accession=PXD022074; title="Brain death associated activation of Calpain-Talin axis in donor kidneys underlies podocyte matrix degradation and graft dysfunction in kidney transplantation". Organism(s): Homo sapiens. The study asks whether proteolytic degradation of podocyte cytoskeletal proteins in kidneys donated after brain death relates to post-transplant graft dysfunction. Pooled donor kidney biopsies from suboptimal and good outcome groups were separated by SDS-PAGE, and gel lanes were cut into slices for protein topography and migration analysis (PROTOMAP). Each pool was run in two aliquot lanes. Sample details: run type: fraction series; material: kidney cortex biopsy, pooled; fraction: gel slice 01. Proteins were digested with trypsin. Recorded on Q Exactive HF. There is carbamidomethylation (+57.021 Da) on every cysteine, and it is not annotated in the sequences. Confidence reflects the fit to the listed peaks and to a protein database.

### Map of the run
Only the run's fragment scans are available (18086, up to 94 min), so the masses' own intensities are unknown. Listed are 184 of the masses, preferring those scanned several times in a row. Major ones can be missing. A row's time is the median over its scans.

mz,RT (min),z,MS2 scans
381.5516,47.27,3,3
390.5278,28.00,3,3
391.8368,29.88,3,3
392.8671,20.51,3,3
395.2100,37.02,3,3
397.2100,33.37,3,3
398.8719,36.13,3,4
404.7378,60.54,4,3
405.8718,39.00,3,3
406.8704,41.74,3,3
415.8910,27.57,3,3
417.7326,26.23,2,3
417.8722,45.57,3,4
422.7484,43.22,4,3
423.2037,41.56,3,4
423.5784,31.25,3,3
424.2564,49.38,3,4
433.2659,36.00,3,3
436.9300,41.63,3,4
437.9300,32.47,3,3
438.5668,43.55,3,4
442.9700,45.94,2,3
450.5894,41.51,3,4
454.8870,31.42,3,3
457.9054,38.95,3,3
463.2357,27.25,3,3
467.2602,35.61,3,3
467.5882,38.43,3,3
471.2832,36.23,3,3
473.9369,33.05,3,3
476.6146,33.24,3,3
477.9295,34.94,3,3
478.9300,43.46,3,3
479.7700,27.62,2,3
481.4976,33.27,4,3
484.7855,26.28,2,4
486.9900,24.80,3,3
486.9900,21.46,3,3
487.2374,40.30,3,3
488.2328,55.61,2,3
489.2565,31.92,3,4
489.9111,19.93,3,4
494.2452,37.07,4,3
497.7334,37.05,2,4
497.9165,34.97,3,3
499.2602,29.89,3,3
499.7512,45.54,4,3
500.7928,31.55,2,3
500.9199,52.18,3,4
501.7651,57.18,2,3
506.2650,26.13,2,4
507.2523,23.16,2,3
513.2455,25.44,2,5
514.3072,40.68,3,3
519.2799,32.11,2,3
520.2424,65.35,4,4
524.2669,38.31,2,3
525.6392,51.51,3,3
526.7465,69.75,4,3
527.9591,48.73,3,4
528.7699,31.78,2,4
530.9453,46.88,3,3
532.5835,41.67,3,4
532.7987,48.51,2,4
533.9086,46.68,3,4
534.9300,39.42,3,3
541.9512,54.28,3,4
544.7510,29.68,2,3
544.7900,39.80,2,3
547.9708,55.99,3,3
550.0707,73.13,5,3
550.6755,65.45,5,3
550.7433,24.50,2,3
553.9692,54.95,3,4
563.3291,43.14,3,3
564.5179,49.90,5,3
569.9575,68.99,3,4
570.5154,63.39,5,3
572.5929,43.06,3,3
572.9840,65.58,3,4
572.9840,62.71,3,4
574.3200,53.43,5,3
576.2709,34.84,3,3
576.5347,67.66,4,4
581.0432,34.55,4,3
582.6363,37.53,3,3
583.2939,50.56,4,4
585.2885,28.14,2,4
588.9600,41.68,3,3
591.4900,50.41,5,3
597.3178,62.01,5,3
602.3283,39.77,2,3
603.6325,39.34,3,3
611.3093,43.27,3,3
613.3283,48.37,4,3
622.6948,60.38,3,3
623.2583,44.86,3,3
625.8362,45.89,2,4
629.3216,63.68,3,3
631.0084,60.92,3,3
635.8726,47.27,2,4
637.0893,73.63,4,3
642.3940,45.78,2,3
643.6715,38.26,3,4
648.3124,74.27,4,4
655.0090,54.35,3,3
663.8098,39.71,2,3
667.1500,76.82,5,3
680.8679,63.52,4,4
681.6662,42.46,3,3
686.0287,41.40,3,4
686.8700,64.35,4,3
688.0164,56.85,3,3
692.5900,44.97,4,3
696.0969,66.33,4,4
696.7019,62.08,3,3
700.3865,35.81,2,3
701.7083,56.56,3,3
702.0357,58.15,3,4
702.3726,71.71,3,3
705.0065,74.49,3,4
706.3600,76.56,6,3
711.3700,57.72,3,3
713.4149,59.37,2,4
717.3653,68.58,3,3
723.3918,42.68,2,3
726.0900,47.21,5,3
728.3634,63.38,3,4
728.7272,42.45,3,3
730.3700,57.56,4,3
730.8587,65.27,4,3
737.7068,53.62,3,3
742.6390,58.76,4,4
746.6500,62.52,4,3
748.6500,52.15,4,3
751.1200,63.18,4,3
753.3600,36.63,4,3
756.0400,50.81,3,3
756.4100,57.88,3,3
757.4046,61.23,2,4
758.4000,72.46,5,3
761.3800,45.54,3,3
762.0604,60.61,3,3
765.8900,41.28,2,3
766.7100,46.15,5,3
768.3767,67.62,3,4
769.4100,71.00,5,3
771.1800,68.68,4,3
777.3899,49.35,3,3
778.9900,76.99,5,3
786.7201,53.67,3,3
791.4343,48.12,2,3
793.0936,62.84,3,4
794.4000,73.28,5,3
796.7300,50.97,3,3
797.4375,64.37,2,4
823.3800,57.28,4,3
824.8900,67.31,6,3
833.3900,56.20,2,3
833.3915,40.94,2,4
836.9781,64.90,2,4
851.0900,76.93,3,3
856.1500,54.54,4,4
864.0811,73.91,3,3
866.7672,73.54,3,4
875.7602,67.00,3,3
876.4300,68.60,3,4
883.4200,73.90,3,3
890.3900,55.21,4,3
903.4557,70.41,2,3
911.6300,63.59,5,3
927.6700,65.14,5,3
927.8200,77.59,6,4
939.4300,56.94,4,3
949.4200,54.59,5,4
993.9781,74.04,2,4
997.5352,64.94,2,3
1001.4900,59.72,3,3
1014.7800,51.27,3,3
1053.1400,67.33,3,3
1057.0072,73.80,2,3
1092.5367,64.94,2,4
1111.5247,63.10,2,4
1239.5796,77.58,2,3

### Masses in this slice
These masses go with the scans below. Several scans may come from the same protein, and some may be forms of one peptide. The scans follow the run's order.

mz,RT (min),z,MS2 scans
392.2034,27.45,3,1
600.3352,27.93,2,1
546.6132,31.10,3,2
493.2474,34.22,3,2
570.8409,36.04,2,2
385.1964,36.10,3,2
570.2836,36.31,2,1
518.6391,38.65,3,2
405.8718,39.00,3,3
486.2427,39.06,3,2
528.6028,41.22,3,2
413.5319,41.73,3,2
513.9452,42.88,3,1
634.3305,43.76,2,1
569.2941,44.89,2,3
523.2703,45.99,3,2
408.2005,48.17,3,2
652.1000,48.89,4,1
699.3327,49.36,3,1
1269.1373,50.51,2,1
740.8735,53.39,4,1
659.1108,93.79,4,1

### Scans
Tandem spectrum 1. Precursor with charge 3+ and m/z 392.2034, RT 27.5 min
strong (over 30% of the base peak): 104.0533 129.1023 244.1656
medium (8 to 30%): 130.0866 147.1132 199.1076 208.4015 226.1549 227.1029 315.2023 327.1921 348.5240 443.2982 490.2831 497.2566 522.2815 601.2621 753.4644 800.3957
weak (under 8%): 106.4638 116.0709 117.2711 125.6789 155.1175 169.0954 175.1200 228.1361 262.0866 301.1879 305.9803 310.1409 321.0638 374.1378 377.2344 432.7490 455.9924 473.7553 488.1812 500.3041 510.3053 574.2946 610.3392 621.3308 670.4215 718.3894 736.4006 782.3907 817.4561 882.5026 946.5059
Peak labels:
- 104.0533: Imm-M
- 244.1656: y2
- 129.1023: y1-H2O
- 147.1132: y1
- 199.1076: internal PE-CO
- 315.2023: y3
- 227.1029: internal PE
- 522.2815: y9++
- 226.1549: y2-H2O
- 490.2831: y9-CH4SO++
- 348.5240: y9+++
- 130.0866: y1-NH3
- 443.2982: y4
- 753.4644: y7-CH4SO
- 601.2621: internal PEM(ox)NI
- 882.5026: y8-CH4SO
- 670.4215: y6
- 817.4561: y7
- 473.7553: y8++
- 488.1812: internal PEM(ox)N
- 946.5059: y8
- 262.0866: internal M(ox)N
- 374.1378: internal PEM(ox)
- 169.0954: internal AP
- 228.1361: internal NI
Interpretation: MPEM(ox)NIKAPK
Confidence: 0.99
Other contenders: nothing close
Protein: Neuroblast differentiation-associated protein AHNAK (AHNAK, Q09666)

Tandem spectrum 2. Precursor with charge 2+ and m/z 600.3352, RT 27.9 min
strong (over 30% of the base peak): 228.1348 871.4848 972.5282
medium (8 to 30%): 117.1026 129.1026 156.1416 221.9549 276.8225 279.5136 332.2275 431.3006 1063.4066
Peak labels:
- 228.1348: b2
- 871.4848: y8
- 972.5282: y9
- 129.1026: y1-H2O
- 431.3006: y4
- 332.2275: y3
Interpretation: VQTPEVDVKGK
Confidence: 0.90
Other contenders: nothing close
Protein: Neuroblast differentiation-associated protein AHNAK (AHNAK, Q09666)

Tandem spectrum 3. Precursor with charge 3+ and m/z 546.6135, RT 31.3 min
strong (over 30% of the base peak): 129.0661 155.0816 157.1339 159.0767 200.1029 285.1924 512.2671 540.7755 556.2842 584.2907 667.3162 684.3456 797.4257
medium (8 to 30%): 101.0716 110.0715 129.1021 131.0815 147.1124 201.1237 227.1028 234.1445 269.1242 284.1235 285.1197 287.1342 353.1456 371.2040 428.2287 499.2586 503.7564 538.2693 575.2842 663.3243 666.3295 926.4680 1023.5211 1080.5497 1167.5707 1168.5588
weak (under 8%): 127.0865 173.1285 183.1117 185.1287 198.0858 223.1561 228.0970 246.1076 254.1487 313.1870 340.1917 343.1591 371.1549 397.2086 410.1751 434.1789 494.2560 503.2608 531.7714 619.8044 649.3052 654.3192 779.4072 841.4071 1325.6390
Peak labels:
- 200.1029: b3
- 556.2842: y6
- 155.0816: internal GP
- 129.0661: b2
- 667.3162: y7-NH3
- 512.2671: y10++
- 797.4257: y8
- 285.1924: a4
- 157.1339: internal AI-CO
- 540.7755: y11++
- 159.0767: internal SA
- 684.3456: y7
- 584.2907: y12++
- 131.0815: internal SA-CO
- 1023.5211: y10
- 227.1028: internal PE
- 234.1445: y2
- 284.1235: internal GPE
- 1080.5497: y11
- 428.2287: y4
- 666.3295: y7-H2O
- 575.2842: y12-H2O++
- 926.4680: y9
- 1167.5707: y12
- 147.1124: y1
- 663.3243: y14++
- 201.1237: internal IS
- 499.2586: y5
- 101.0716: a2
- 503.7564: y10-NH3++
- 129.1021: y1-H2O
- 110.0715: Imm-H
- 371.2040: y3
- 538.2693: y6-H2O
- 841.4071: b10
- 371.1549: internal SGPE
- 503.2608: y10-H2O++
- 127.0865: internal GP-CO
- 173.1285: internal IS-CO
- 531.7714: y11-H2O++
- 619.8044: y13++
- 228.0970: internal SAS-H2O
- 246.1076: internal SAS
- 313.1870: b4
- 185.1287: internal AI
- 779.4072: y8-H2O
- 1325.6390: y14
- 183.1117: internal IS-H2O
- 654.3192: y14-H2O++
- 397.2086: internal GPEL
Interpretation: AGAISASGPELQGAGHSK
Confidence: 0.99
Other contenders: nothing close
Protein: Neuroblast differentiation-associated protein AHNAK (AHNAK, Q09666)

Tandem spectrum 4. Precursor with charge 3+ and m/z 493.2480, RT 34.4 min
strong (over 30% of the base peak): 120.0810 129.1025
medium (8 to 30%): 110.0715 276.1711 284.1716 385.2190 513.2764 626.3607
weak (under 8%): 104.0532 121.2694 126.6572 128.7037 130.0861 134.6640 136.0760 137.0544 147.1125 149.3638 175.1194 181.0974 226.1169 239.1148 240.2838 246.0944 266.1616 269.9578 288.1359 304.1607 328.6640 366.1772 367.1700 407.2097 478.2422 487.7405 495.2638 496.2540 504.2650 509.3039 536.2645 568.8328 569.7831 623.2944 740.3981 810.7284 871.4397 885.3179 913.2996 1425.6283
Peak labels:
- 129.1025: y1-H2O
- 120.0810: Imm-F
- 110.0715: Imm-H
- 276.1711: b2
- 284.1716: y2
- 626.3607: y5
- 385.2190: y3
- 513.2764: y4
- 740.3981: y6
- 104.0532: Imm-M
- 496.2540: y4-NH3
- 147.1125: y1
- 536.2645: y9++
- 495.2638: y4-H2O
- 266.1616: y2-H2O
- 407.2097: b3
- 504.2650: b4
- 367.1700: internal QTH
- 130.0861: y1-NH3
- 487.7405: y8++
- 239.1148: internal TH
Interpretation: FKMPSM(ox)NIQTHK
Confidence: 0.99
Other contenders: nothing close
Protein: Neuroblast differentiation-associated protein AHNAK (AHNAK, Q09666)

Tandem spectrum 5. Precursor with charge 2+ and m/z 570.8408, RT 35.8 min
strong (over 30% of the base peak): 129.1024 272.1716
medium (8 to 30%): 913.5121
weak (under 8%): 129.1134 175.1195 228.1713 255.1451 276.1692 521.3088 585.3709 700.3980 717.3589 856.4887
Peak labels:
- 272.1716: y2
- 913.5121: y9
- 521.3088: y10++
- 175.1195: y1
- 255.1451: y2-NH3
- 700.3980: y6
- 585.3709: y5
- 129.1134: Imm-R
- 856.4887: y8
- 228.1713: b2
Interpretation: VKGGVDVTLPR
Confidence: 0.99
Other contenders: nothing close
Protein: Neuroblast differentiation-associated protein AHNAK (AHNAK, Q09666)

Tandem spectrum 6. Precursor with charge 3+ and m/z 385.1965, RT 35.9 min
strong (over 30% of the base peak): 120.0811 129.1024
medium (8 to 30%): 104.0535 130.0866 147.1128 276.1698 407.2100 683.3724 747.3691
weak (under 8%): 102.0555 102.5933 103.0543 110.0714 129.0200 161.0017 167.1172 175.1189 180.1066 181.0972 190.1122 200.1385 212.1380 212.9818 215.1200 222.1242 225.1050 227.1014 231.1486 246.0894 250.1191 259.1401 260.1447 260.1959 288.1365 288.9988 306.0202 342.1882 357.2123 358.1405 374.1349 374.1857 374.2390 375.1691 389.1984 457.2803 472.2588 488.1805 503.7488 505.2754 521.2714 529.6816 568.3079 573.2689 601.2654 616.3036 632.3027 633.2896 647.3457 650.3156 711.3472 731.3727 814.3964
Peak labels:
- 120.0811: Imm-F
- 129.1024: y1-H2O
- 683.3724: y6-CH4SO
- 147.1128: y1
- 747.3691: y6
- 130.0866: y1-NH3
- 276.1698: b2
- 104.0535: Imm-M
- 407.2100: b3
- 260.1959: y2
- 374.1857: y6++
- 102.0555: Imm-E
- 342.1882: y6-CH4SO++
- 521.2714: y4
- 374.2390: y3
- 227.1014: internal PE
- 632.3027: y5-H2O
- 375.1691: internal M(ox)NI
- 601.2654: internal PEM(ox)NI
- 357.2123: y3-NH3
- 488.1805: internal PEM(ox)N
- 389.1984: b3-H2O
- 650.3156: y5
- 358.1405: internal MPE
- 633.2896: y5-NH3
- 374.1349: internal PEM(ox)
- 259.1401: b2-NH3
Interpretation: FKMPEM(ox)NIK
Confidence: 0.99
Other contenders: nothing close
Protein: Neuroblast differentiation-associated protein AHNAK (AHNAK, Q09666)

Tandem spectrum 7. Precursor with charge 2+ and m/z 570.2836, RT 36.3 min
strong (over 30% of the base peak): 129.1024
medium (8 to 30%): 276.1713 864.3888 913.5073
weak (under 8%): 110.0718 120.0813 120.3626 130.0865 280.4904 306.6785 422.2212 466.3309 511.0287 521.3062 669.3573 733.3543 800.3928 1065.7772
Peak labels:
- 129.1024: y1-H2O
- 276.1713: b2
- 864.3888: y7
- 669.3573: y6-CH4SO
- 120.0813: Imm-F
- 733.3543: y6
- 130.0865: y1-NH3
- 800.3928: y7-CH4SO
Interpretation: FKMPDM(ox)NIK
Confidence: 0.85
Other contenders: nothing close
Protein: Neuroblast differentiation-associated protein AHNAK (AHNAK, Q09666)

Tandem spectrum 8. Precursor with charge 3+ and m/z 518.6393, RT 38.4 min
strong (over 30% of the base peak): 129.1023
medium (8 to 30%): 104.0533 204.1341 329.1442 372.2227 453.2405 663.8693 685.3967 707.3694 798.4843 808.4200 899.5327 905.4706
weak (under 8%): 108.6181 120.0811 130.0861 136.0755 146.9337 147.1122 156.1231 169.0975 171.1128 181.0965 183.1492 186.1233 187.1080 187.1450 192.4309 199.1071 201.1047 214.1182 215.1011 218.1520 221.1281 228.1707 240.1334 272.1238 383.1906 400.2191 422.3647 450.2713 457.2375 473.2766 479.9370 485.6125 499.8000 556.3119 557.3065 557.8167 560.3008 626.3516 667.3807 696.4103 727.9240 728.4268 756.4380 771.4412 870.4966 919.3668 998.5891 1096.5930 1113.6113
Relative to scan 5, this peptide measures about 413.23 Da heavier. The peaks in common include that scan's b2. Shifted by that mass, divided by the ion's charge: that scan's y2 to 685.3967 (y6 here), y5 to 998.5891 (y9 here), y6 to 1113.6113 (y10 here), y10++ to 727.9240 (y14++ here).
Peak labels:
- 129.1023: y1-H2O
- 685.3967: y6
- 899.5327: y8
- 329.1442: internal GGVD
- 204.1341: y2
- 798.4843: y7
- 663.8693: y13++
- 998.5891: y9
- 557.3065: y10++
- 1113.6113: y10
- 214.1182: internal GGV
- 147.1122: y1
- 485.6125: y14+++
- 499.8000: y9++
- 228.1707: b2
- 130.0861: y1-NH3
- 187.1080: y2-NH3
- 186.1233: y2-H2O
- 667.3807: y6-H2O
- 728.4268: a8
- 756.4380: b8
- 556.3119: b6
- 450.2713: y8++
- 727.9240: y14++
- 626.3516: y12-H2O++
- 272.1238: internal GVD
- 1096.5930: y10-NH3
Interpretation: VKGGVDVTLPRVEGK
Confidence: 0.99
Other contenders: nothing close
Protein: Neuroblast differentiation-associated protein AHNAK (AHNAK, Q09666)

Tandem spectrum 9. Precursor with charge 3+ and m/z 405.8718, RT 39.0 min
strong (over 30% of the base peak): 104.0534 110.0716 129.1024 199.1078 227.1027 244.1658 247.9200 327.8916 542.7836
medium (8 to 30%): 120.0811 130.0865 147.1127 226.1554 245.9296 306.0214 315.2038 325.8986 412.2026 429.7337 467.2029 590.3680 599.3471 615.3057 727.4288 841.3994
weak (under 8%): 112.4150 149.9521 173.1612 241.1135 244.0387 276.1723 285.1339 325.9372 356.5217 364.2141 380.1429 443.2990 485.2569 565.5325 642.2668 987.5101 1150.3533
Peak labels:
- 104.0534: Imm-M
- 244.1658: y2
- 129.1024: y1-H2O
- 227.1027: internal PE
- 110.0716: Imm-H
- 199.1078: internal PE-CO
- 542.7836: y9++
- 226.1554: y2-H2O
- 315.2038: y3
- 590.3680: y5
- 147.1127: y1
- 120.0811: Imm-F
- 130.0865: y1-NH3
- 727.4288: y6
- 429.7337: y7++
- 364.2141: y6++
- 987.5101: y8
- 285.1339: internal HF
- 485.2569: y8-H2O++
- 642.2668: internal PEMHF
- 276.1723: internal FK
- 443.2990: y4
Interpretation: MPEMHFKAPK
Confidence: 0.99
Other contenders: nothing close
Protein: Neuroblast differentiation-associated protein AHNAK (AHNAK, Q09666)

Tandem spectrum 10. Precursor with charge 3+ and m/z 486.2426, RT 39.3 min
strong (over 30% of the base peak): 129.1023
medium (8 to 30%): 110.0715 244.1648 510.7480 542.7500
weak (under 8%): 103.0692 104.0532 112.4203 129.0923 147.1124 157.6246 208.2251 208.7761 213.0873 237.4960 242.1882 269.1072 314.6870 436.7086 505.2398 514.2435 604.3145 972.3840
Peak labels:
- 129.1023: y1-H2O
- 110.0715: Imm-H
- 244.1648: y2
- 510.7480: y9-CH4SO++
- 542.7500: y9++
- 604.3145: y5
- 104.0532: Imm-M
- 505.2398: y4
- 147.1124: y1
- 242.1882: b2
- 436.7086: y7++
Interpretation: LKMPDMHVNM(ox)PK
Confidence: 0.95
Other contenders: nothing close
Protein: Neuroblast differentiation-associated protein AHNAK (AHNAK, Q09666)

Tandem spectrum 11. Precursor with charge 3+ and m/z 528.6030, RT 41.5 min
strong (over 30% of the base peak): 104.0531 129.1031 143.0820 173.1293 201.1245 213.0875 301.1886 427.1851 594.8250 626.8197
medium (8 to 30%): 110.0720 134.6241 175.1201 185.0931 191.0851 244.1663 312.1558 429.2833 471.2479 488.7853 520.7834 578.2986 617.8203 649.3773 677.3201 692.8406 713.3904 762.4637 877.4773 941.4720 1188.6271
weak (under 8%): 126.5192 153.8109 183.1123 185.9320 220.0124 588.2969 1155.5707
Peak labels:
- 626.8197: y11++
- 104.0531: Imm-M
- 594.8250: y11-CH4SO++
- 213.0875: internal PD
- 201.1245: b2
- 173.1293: a2
- 129.1031: y1-H2O
- 301.1886: y3
- 427.1851: internal PDVD
- 649.3773: y6-CH4SO
- 312.1558: internal PDV
- 429.2833: y4
- 762.4637: y7-CH4SO
- 244.1663: y2
- 578.2986: y10++
- 520.7834: y9++
- 488.7853: y9-CH4SO++
- 110.0720: Imm-H
- 471.2479: y8++
- 713.3904: y6
- 185.0931: internal PD-CO
- 617.8203: y11-H2O++
- 1155.5707: y10
- 183.1123: b2-H2O
Interpretation: ISMPDVDLHM(ox)KGPK
Confidence: 0.99
Other contenders: nothing close
Protein: Neuroblast differentiation-associated protein AHNAK (AHNAK, Q09666)

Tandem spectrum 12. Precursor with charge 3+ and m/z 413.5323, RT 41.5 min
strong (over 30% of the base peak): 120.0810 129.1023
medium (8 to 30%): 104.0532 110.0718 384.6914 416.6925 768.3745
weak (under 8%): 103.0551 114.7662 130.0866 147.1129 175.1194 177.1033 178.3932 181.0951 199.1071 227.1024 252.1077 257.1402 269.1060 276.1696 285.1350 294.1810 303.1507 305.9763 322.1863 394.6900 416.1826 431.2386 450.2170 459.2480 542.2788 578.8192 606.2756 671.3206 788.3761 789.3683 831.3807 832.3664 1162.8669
Peak labels:
- 120.0810: Imm-F
- 110.0718: Imm-H
- 416.6925: y6++
- 768.3745: y6-CH4SO
- 384.6914: y6-CH4SO++
- 104.0532: Imm-M
- 832.3664: y6
- 276.1696: b2
- 322.1863: y2
- 175.1194: y1
- 459.2480: y3
- 227.1024: internal PE
- 285.1350: internal HF
- 542.2788: y4-CH4SO
- 199.1071: internal PE-CO
- 671.3206: y5-CH4SO
- 257.1402: internal HF-CO
- 606.2756: y4
Interpretation: FKMPEM(ox)HFR
Confidence: 0.99
Other contenders: nothing close
Protein: Neuroblast differentiation-associated protein AHNAK (AHNAK, Q09666)

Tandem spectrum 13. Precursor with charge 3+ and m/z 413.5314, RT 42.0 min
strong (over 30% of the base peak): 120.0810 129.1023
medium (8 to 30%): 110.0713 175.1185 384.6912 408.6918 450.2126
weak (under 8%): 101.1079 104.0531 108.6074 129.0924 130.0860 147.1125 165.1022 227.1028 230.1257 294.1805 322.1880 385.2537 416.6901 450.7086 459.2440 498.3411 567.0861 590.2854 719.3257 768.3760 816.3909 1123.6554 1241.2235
The same precursor as scan 12 and at about the same time. A modification may sit on another residue here, which would move the fragments between the two sites. Shared peaks include that scan's y1, y2 and y3.
Peak labels:
- 120.0810: Imm-F
- 110.0713: Imm-H
- 175.1185: y1
- 408.6918: y6++
- 459.2440: y3
- 322.1880: y2
- 719.3257: y5
- 590.2854: y4
- 230.1257: y3++
- 101.1079: Imm-K
- 104.0531: Imm-M
- 227.1028: internal PE
Interpretation: FKM(ox)PEMHFR
Confidence: 0.99
Other contenders: nothing close
Protein: Neuroblast differentiation-associated protein AHNAK (AHNAK, Q09666)

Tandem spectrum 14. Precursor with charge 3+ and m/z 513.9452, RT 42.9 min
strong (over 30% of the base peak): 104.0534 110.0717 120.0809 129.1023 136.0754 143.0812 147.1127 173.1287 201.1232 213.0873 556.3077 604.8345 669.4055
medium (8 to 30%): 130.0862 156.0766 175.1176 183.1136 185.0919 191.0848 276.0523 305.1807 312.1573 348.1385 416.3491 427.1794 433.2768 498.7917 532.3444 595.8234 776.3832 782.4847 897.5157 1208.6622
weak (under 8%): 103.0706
Peak labels:
- 604.8345: y11++
- 104.0534: Imm-M
- 213.0873: internal PD
- 110.0717: Imm-H
- 129.1023: y1-H2O
- 669.4055: y6
- 147.1127: y1
- 201.1232: b2
- 173.1287: a2
- 556.3077: y10++
- 433.2768: y4
- 427.1794: internal PDVD
- 782.4847: y7
- 185.0919: internal PD-CO
- 595.8234: y11-H2O++
- 1208.6622: y11
- 130.0862: y1-NH3
- 897.5157: y8
- 312.1573: internal PDV
- 498.7917: y9++
- 305.1807: y3
- 532.3444: y5
- 183.1136: b2-H2O
Interpretation: ISMPDVDLHVKGTK
Confidence: 0.99
Other contenders: nothing close
Protein: Neuroblast differentiation-associated protein AHNAK (AHNAK, Q09666)

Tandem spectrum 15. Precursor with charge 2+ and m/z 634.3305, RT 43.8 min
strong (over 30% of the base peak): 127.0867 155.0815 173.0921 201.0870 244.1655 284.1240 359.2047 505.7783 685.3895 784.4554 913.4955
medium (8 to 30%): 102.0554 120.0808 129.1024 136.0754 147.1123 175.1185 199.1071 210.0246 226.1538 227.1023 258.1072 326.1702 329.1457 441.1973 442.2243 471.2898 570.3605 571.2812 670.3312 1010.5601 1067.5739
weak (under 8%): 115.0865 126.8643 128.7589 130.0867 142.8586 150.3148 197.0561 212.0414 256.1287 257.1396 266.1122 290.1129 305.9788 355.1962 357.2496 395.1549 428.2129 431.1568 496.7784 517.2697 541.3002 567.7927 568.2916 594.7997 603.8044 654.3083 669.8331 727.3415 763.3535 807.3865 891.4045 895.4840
Peak labels:
- 244.1655: y2
- 685.3895: y6
- 155.0815: internal GP
- 173.0921: a2
- 127.0867: internal GP-CO
- 784.4554: y7
- 284.1240: internal EGP
- 505.7783: y9++
- 913.4955: y8
- 201.0870: b2
- 329.1457: internal DVN
- 227.1023: internal PE
- 570.3605: y5
- 129.1024: y1-H2O
- 1067.5739: y10
- 102.0554: Imm-E
- 226.1538: y2-H2O
- 471.2898: y4
- 147.1123: y1
- 199.1071: internal PE-CO
- 441.1973: internal PEVD
- 326.1702: internal PEV
- 258.1072: b3
- 1010.5601: y9
- 895.4840: y8-H2O
- 357.2496: y3
- 654.3083: internal PEVDVN
- 428.2129: internal VDVN
- 130.0867: y1-NH3
- 266.1122: internal EGP-H2O
- 496.7784: y9-H2O++
Interpretation: AEGPEVDVNLPK
Confidence: 0.99
Other contenders: nothing close
Protein: Neuroblast differentiation-associated protein AHNAK (AHNAK, Q09666)

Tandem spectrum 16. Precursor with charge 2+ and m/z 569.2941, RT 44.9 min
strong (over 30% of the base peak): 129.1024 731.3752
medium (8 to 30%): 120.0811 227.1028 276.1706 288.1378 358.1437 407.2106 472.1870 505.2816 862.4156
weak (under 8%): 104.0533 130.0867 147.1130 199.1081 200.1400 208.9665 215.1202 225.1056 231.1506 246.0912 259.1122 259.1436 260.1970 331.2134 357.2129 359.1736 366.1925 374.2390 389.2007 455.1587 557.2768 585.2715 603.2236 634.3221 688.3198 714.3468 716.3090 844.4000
Relative to scan 6, the neutral mass is about 15.99 Da lighter. Shared peaks include that scan's b2, b3, y1, y2 and y3. Moved by the same mass, divided by the ion's charge: that scan's y4 to 505.2816, y5 to 634.3221, y6 to 731.3752, y6++ to 366.1925.
Peak labels:
- 129.1024: y1-H2O
- 731.3752: y6
- 276.1706: b2
- 407.2106: b3
- 472.1870: internal PEMN
- 862.4156: y7
- 120.0811: Imm-F
- 358.1437: internal MPE
- 227.1028: internal PE
- 505.2816: y4
- 585.2715: internal PEMNI
- 374.2390: y3
- 246.0912: internal MN
- 104.0533: Imm-M
- 147.1130: y1
- 357.2129: y3-NH3
- 634.3221: y5
- 130.0867: y1-NH3
- 389.2007: b3-H2O
- 366.1925: y6++
- 359.1736: internal MNI
- 259.1436: b2-NH3
- 714.3468: y6-NH3
- 199.1081: internal PE-CO
- 260.1970: y2
- 844.4000: y7-H2O
Interpretation: FKMPEMNIK
Confidence: 0.99
Other contenders: nothing close
Protein: Neuroblast differentiation-associated protein AHNAK (AHNAK, Q09666)

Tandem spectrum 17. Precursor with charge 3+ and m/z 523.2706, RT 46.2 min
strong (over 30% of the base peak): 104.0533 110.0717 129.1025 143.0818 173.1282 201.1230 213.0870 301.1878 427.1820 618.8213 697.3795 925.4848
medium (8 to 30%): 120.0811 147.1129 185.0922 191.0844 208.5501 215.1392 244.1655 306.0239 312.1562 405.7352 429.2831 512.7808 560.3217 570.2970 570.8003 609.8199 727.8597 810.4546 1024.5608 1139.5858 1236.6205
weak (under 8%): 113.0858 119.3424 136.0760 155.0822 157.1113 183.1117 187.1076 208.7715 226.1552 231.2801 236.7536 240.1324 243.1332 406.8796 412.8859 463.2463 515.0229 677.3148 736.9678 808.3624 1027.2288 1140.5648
Compared with scan 11, the neutral mass is about 16.00 Da lighter. The peaks in common include that scan's b2, y2, y3 and y4. Moved by the same mass, divided by the ion's charge: that scan's y6 to 697.3795, y8++ to 463.2463, y9++ to 512.7808, y10 to 1139.5858, y10++ to 570.2970.
Peak labels:
- 618.8213: y11++
- 213.0870: internal PD
- 104.0533: Imm-M
- 173.1282: a2
- 697.3795: y6
- 925.4848: y8
- 201.1230: b2
- 129.1025: y1-H2O
- 110.0717: Imm-H
- 427.1820: internal PDVD
- 301.1878: y3
- 1139.5858: y10
- 560.3217: y5
- 244.1655: y2
- 429.2831: y4
- 609.8199: y11-H2O++
- 512.7808: y9++
- 570.8003: y10++ M+1
- 810.4546: y7
- 1024.5608: y9
- 570.2970: y10++
- 405.7352: y7++
- 185.0922: internal PD-CO
- 312.1562: internal PDV
- 727.8597: y13++
- 147.1129: y1
- 463.2463: y8++
- 155.0822: internal GP
- 226.1552: y2-H2O
- 183.1117: b2-H2O
- 412.8859: y11+++
Interpretation: ISMPDVDLHMKGPK
Confidence: 0.99
Other contenders: nothing close
Protein: Neuroblast differentiation-associated protein AHNAK (AHNAK, Q09666)

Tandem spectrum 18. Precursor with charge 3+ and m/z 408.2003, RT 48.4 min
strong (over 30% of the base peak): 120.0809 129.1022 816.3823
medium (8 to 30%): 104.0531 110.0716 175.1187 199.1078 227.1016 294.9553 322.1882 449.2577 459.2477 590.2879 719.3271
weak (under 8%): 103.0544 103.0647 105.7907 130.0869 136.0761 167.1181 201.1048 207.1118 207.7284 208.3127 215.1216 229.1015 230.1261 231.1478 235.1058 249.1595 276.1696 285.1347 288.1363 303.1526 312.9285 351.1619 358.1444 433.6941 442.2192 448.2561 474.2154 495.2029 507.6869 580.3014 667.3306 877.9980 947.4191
Against scan 13, this peptide measures about 15.99 Da lighter. Recurring here: scan 13's y1, y2, y3, y3++, y4 and y5.
Peak labels:
- 120.0809: Imm-F
- 816.3823: y6
- 590.2879: y4
- 719.3271: y5
- 104.0531: Imm-M
- 459.2477: y3
- 227.1016: internal PE
- 322.1882: y2
- 175.1187: y1
- 199.1078: internal PE-CO
- 110.0716: Imm-H
- 230.1261: y3++
- 276.1696: b2
- 358.1444: internal MPE
- 351.1619: y5-H2O++
- 474.2154: y7++
- 285.1347: internal HF
- 201.1048: internal MP-CO
- 442.2192: y3-NH3
- 947.4191: y7
- 495.2029: internal PEMH
- 229.1015: internal MP
Interpretation: FKMPEMHFR
Confidence: 0.99
Other contenders: nothing close
Protein: Neuroblast differentiation-associated protein AHNAK (AHNAK, Q09666)

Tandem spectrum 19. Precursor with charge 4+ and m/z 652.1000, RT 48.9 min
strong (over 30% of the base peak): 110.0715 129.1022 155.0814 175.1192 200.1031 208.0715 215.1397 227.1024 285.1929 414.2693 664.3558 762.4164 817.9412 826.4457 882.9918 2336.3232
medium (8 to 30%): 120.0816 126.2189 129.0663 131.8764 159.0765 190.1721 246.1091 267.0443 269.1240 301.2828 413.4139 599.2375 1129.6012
Peak labels:
- 200.1031: b3
- 414.2693: y4
- 129.1022: y1-H2O
- 817.9412: y16-NH3++
- 762.4164: y15++
- 155.0814: internal GP
- 882.9918: y17++
- 110.0715: Imm-H
- 826.4457: y16++
- 227.1024: internal PE
- 664.3558: y19+++
- 246.1091: internal SAS
- 159.0765: internal SA
- 129.0663: b2
Interpretation: AGAISASGPELQGAGHSKLQVTMPGIK
Confidence: 0.90
Other contenders: nothing close
Protein: Neuroblast differentiation-associated protein AHNAK (AHNAK, Q09666)

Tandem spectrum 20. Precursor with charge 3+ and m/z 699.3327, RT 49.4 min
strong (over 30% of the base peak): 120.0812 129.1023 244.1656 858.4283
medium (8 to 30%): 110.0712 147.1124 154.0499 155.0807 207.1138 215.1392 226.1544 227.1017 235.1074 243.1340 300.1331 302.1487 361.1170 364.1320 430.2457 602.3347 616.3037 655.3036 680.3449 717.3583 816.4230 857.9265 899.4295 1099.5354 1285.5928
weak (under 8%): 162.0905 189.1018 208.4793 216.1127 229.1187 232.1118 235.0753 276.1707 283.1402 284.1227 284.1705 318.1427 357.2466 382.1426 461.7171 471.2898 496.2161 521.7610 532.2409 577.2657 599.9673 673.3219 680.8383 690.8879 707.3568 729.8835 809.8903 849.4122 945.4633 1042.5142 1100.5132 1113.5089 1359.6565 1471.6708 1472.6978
Peak labels:
- 244.1656: y2
- 120.0812: Imm-F
- 129.1023: y1-H2O
- 858.4283: y16++ M+1
- 857.9265: y16++
- 717.3583: y6
- 155.0807: internal PG
- 226.1544: y2-H2O
- 364.1320: b3-H2O
- 147.1124: y1
- 302.1487: internal PGF
- 602.3347: y5
- 616.3037: internal PGFKGE
- 430.2457: internal PGFK
- 816.4230: y7
- 207.1138: a2
- 1285.5928: y12
- 235.1074: b2
- 227.1017: internal PE
- 1099.5354: y10
- 361.1170: internal DMN
- 284.1227: internal EGP
- 357.2466: y3
- 276.1707: internal FK
- 235.0753: internal SM(ox)
- 849.4122: y16-NH3++
- 945.4633: y8
- 229.1187: internal EV
- 1042.5142: y9
- 521.7610: y9++
- 382.1426: b3
- 707.3568: y13++
- 318.1427: b3-CH4SO
- 471.2898: y4
Interpretation: FSM(ox)PGFKGEGPEVDMNLPK
Confidence: 0.99
Other contenders: nothing close
Protein: Neuroblast differentiation-associated protein AHNAK (AHNAK, Q09666)

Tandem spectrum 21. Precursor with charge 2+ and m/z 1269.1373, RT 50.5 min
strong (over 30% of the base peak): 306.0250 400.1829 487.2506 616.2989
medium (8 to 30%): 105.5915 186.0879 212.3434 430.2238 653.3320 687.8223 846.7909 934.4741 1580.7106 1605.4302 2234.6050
Peak labels:
- 487.2506: y5
- 400.1829: b4
- 616.2989: y6
- 186.0879: b2
- 653.3320: b7-H2O
- 430.2238: y4
Interpretation: ANVDISAPKVDTNAPDLSLEGPEGK
Confidence: 0.60
Other contenders: nothing close
Protein: Neuroblast differentiation-associated protein AHNAK (AHNAK, Q09666), if the peptide is right

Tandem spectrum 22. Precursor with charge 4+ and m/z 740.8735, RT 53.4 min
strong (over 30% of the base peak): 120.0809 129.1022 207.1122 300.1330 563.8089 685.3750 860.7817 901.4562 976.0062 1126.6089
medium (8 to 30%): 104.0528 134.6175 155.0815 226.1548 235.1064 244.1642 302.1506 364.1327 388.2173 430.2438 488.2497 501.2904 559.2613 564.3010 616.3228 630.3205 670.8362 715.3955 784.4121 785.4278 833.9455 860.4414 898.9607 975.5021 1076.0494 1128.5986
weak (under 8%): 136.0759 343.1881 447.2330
Peak labels:
- 120.0809: Imm-F
- 1126.6089: y11
- 129.1022: y1-H2O
- 860.7817: y25+++ M+1
- 563.8089: y11++
- 901.4562: y9
- 976.0062: y19++ M+1
- 207.1122: a2
- 364.1327: b3-H2O
- 860.4414: y25+++
- 430.2438: internal PGFK
- 226.1548: y2-H2O
- 155.0815: internal PG
- 833.9455: y16++
- 235.1064: b2
- 784.4121: y15++
- 975.5021: y19++
- 302.1506: internal PGF
- 501.2904: y5
- 388.2173: y4
- 715.3955: y7
- 630.3205: internal PGFKAE
- 244.1642: y2
- 104.0528: Imm-M
- 616.3228: y6
Interpretation: FSM(ox)PGFKAEGPEVDVNLPKADVDISGPK
Confidence: 0.90
Other contenders: nothing close
Protein: Neuroblast differentiation-associated protein AHNAK (AHNAK, Q09666)

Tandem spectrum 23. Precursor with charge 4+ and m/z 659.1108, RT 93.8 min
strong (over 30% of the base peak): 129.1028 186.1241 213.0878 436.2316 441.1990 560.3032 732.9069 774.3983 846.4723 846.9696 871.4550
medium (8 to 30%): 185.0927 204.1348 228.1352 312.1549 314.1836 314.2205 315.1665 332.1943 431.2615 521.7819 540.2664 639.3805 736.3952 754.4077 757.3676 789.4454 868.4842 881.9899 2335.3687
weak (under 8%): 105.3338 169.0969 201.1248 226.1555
Peak labels:
- 129.1028: y1-H2O
- 436.2316: y8++
- 871.4550: y8
- 213.0878: internal PD
- 774.3983: y7
- 186.1241: b2
- 441.1990: internal PDID
- 846.9696: b16++ M+1
- 560.3032: y5
- 732.9069: b14++
- 846.4723: b16++
- 789.4454: b15++
- 332.1943: y3
- 431.2615: y4
- 754.4077: b7
- 315.1665: y3-NH3
- 312.1549: internal PDV
- 204.1348: y2
- 881.9899: b17++
- 314.2205: b3
- 314.1836: y3-H2O
- 540.2664: internal PDVEV
- 228.1352: internal IN
- 736.3952: b7-H2O
- 757.3676: y7-NH3
- 185.0927: internal PD-CO
- 639.3805: b6
- 169.0969: b2-NH3
- 226.1555: internal KP
Interpretation: GKKPDIDITGPKVDINAPDVEVQGK
Confidence: 0.99
Other contenders: nothing close
Protein: Neuroblast differentiation-associated protein AHNAK (AHNAK, Q09666)

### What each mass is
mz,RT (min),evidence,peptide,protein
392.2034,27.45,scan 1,MPEM(ox)NIKAPK,AHNAK
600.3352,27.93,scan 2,VQTPEVDVKGK,AHNAK
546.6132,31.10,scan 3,AGAISASGPELQGAGHSK,AHNAK
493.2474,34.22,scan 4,FKMPSM(ox)NIQTHK,AHNAK
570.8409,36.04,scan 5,VKGGVDVTLPR,AHNAK
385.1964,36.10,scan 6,FKMPEM(ox)NIK,AHNAK
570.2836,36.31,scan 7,FKMPDM(ox)NIK,AHNAK
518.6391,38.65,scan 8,VKGGVDVTLPRVEGK,AHNAK
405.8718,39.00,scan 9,MPEMHFKAPK,AHNAK
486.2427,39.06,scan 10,LKMPDMHVNM(ox)PK,AHNAK
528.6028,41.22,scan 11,ISMPDVDLHM(ox)KGPK,AHNAK
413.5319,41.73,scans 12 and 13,FKM(ox)PEMHFR,AHNAK
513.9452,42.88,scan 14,ISMPDVDLHVKGTK,AHNAK
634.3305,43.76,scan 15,AEGPEVDVNLPK,AHNAK
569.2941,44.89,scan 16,FKMPEMNIK,AHNAK
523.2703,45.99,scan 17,ISMPDVDLHMKGPK,AHNAK
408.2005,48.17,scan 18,FKMPEMHFR,AHNAK
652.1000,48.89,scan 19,AGAISASGPELQGAGHSKLQVTMPGIK,AHNAK
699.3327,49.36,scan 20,FSM(ox)PGFKGEGPEVDMNLPK,AHNAK
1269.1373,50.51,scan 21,ANVDISAPKVDTNAPDLSLEGPEGK (uncertain),"AHNAK, if the peptide is right"
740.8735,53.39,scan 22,FSM(ox)PGFKAEGPEVDVNLPKADVDISGPK,AHNAK
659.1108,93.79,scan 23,GKKPDIDITGPKVDINAPDVEVQGK,AHNAK

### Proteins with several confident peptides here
- Scans 1, 2, 3, 4, 5, 6, 7, 8, 9, 10, 11, 12, 13, 14, 15, 16, 17, 18, 19, 20, 22 and 23: 18 peptides of Neuroblast differentiation-associated protein AHNAK (AHNAK, Q09666). These scans cover residues 226-252, 583-597, 697-710, 764-775, 806-814, 885-912, 936-959, 1055-1063, 1313-1322, 1518-1536, 1567-1578, 3281-3292, 3364-3397 and 3531-3539 of its 5890 residues. Scan 21 may belong here too.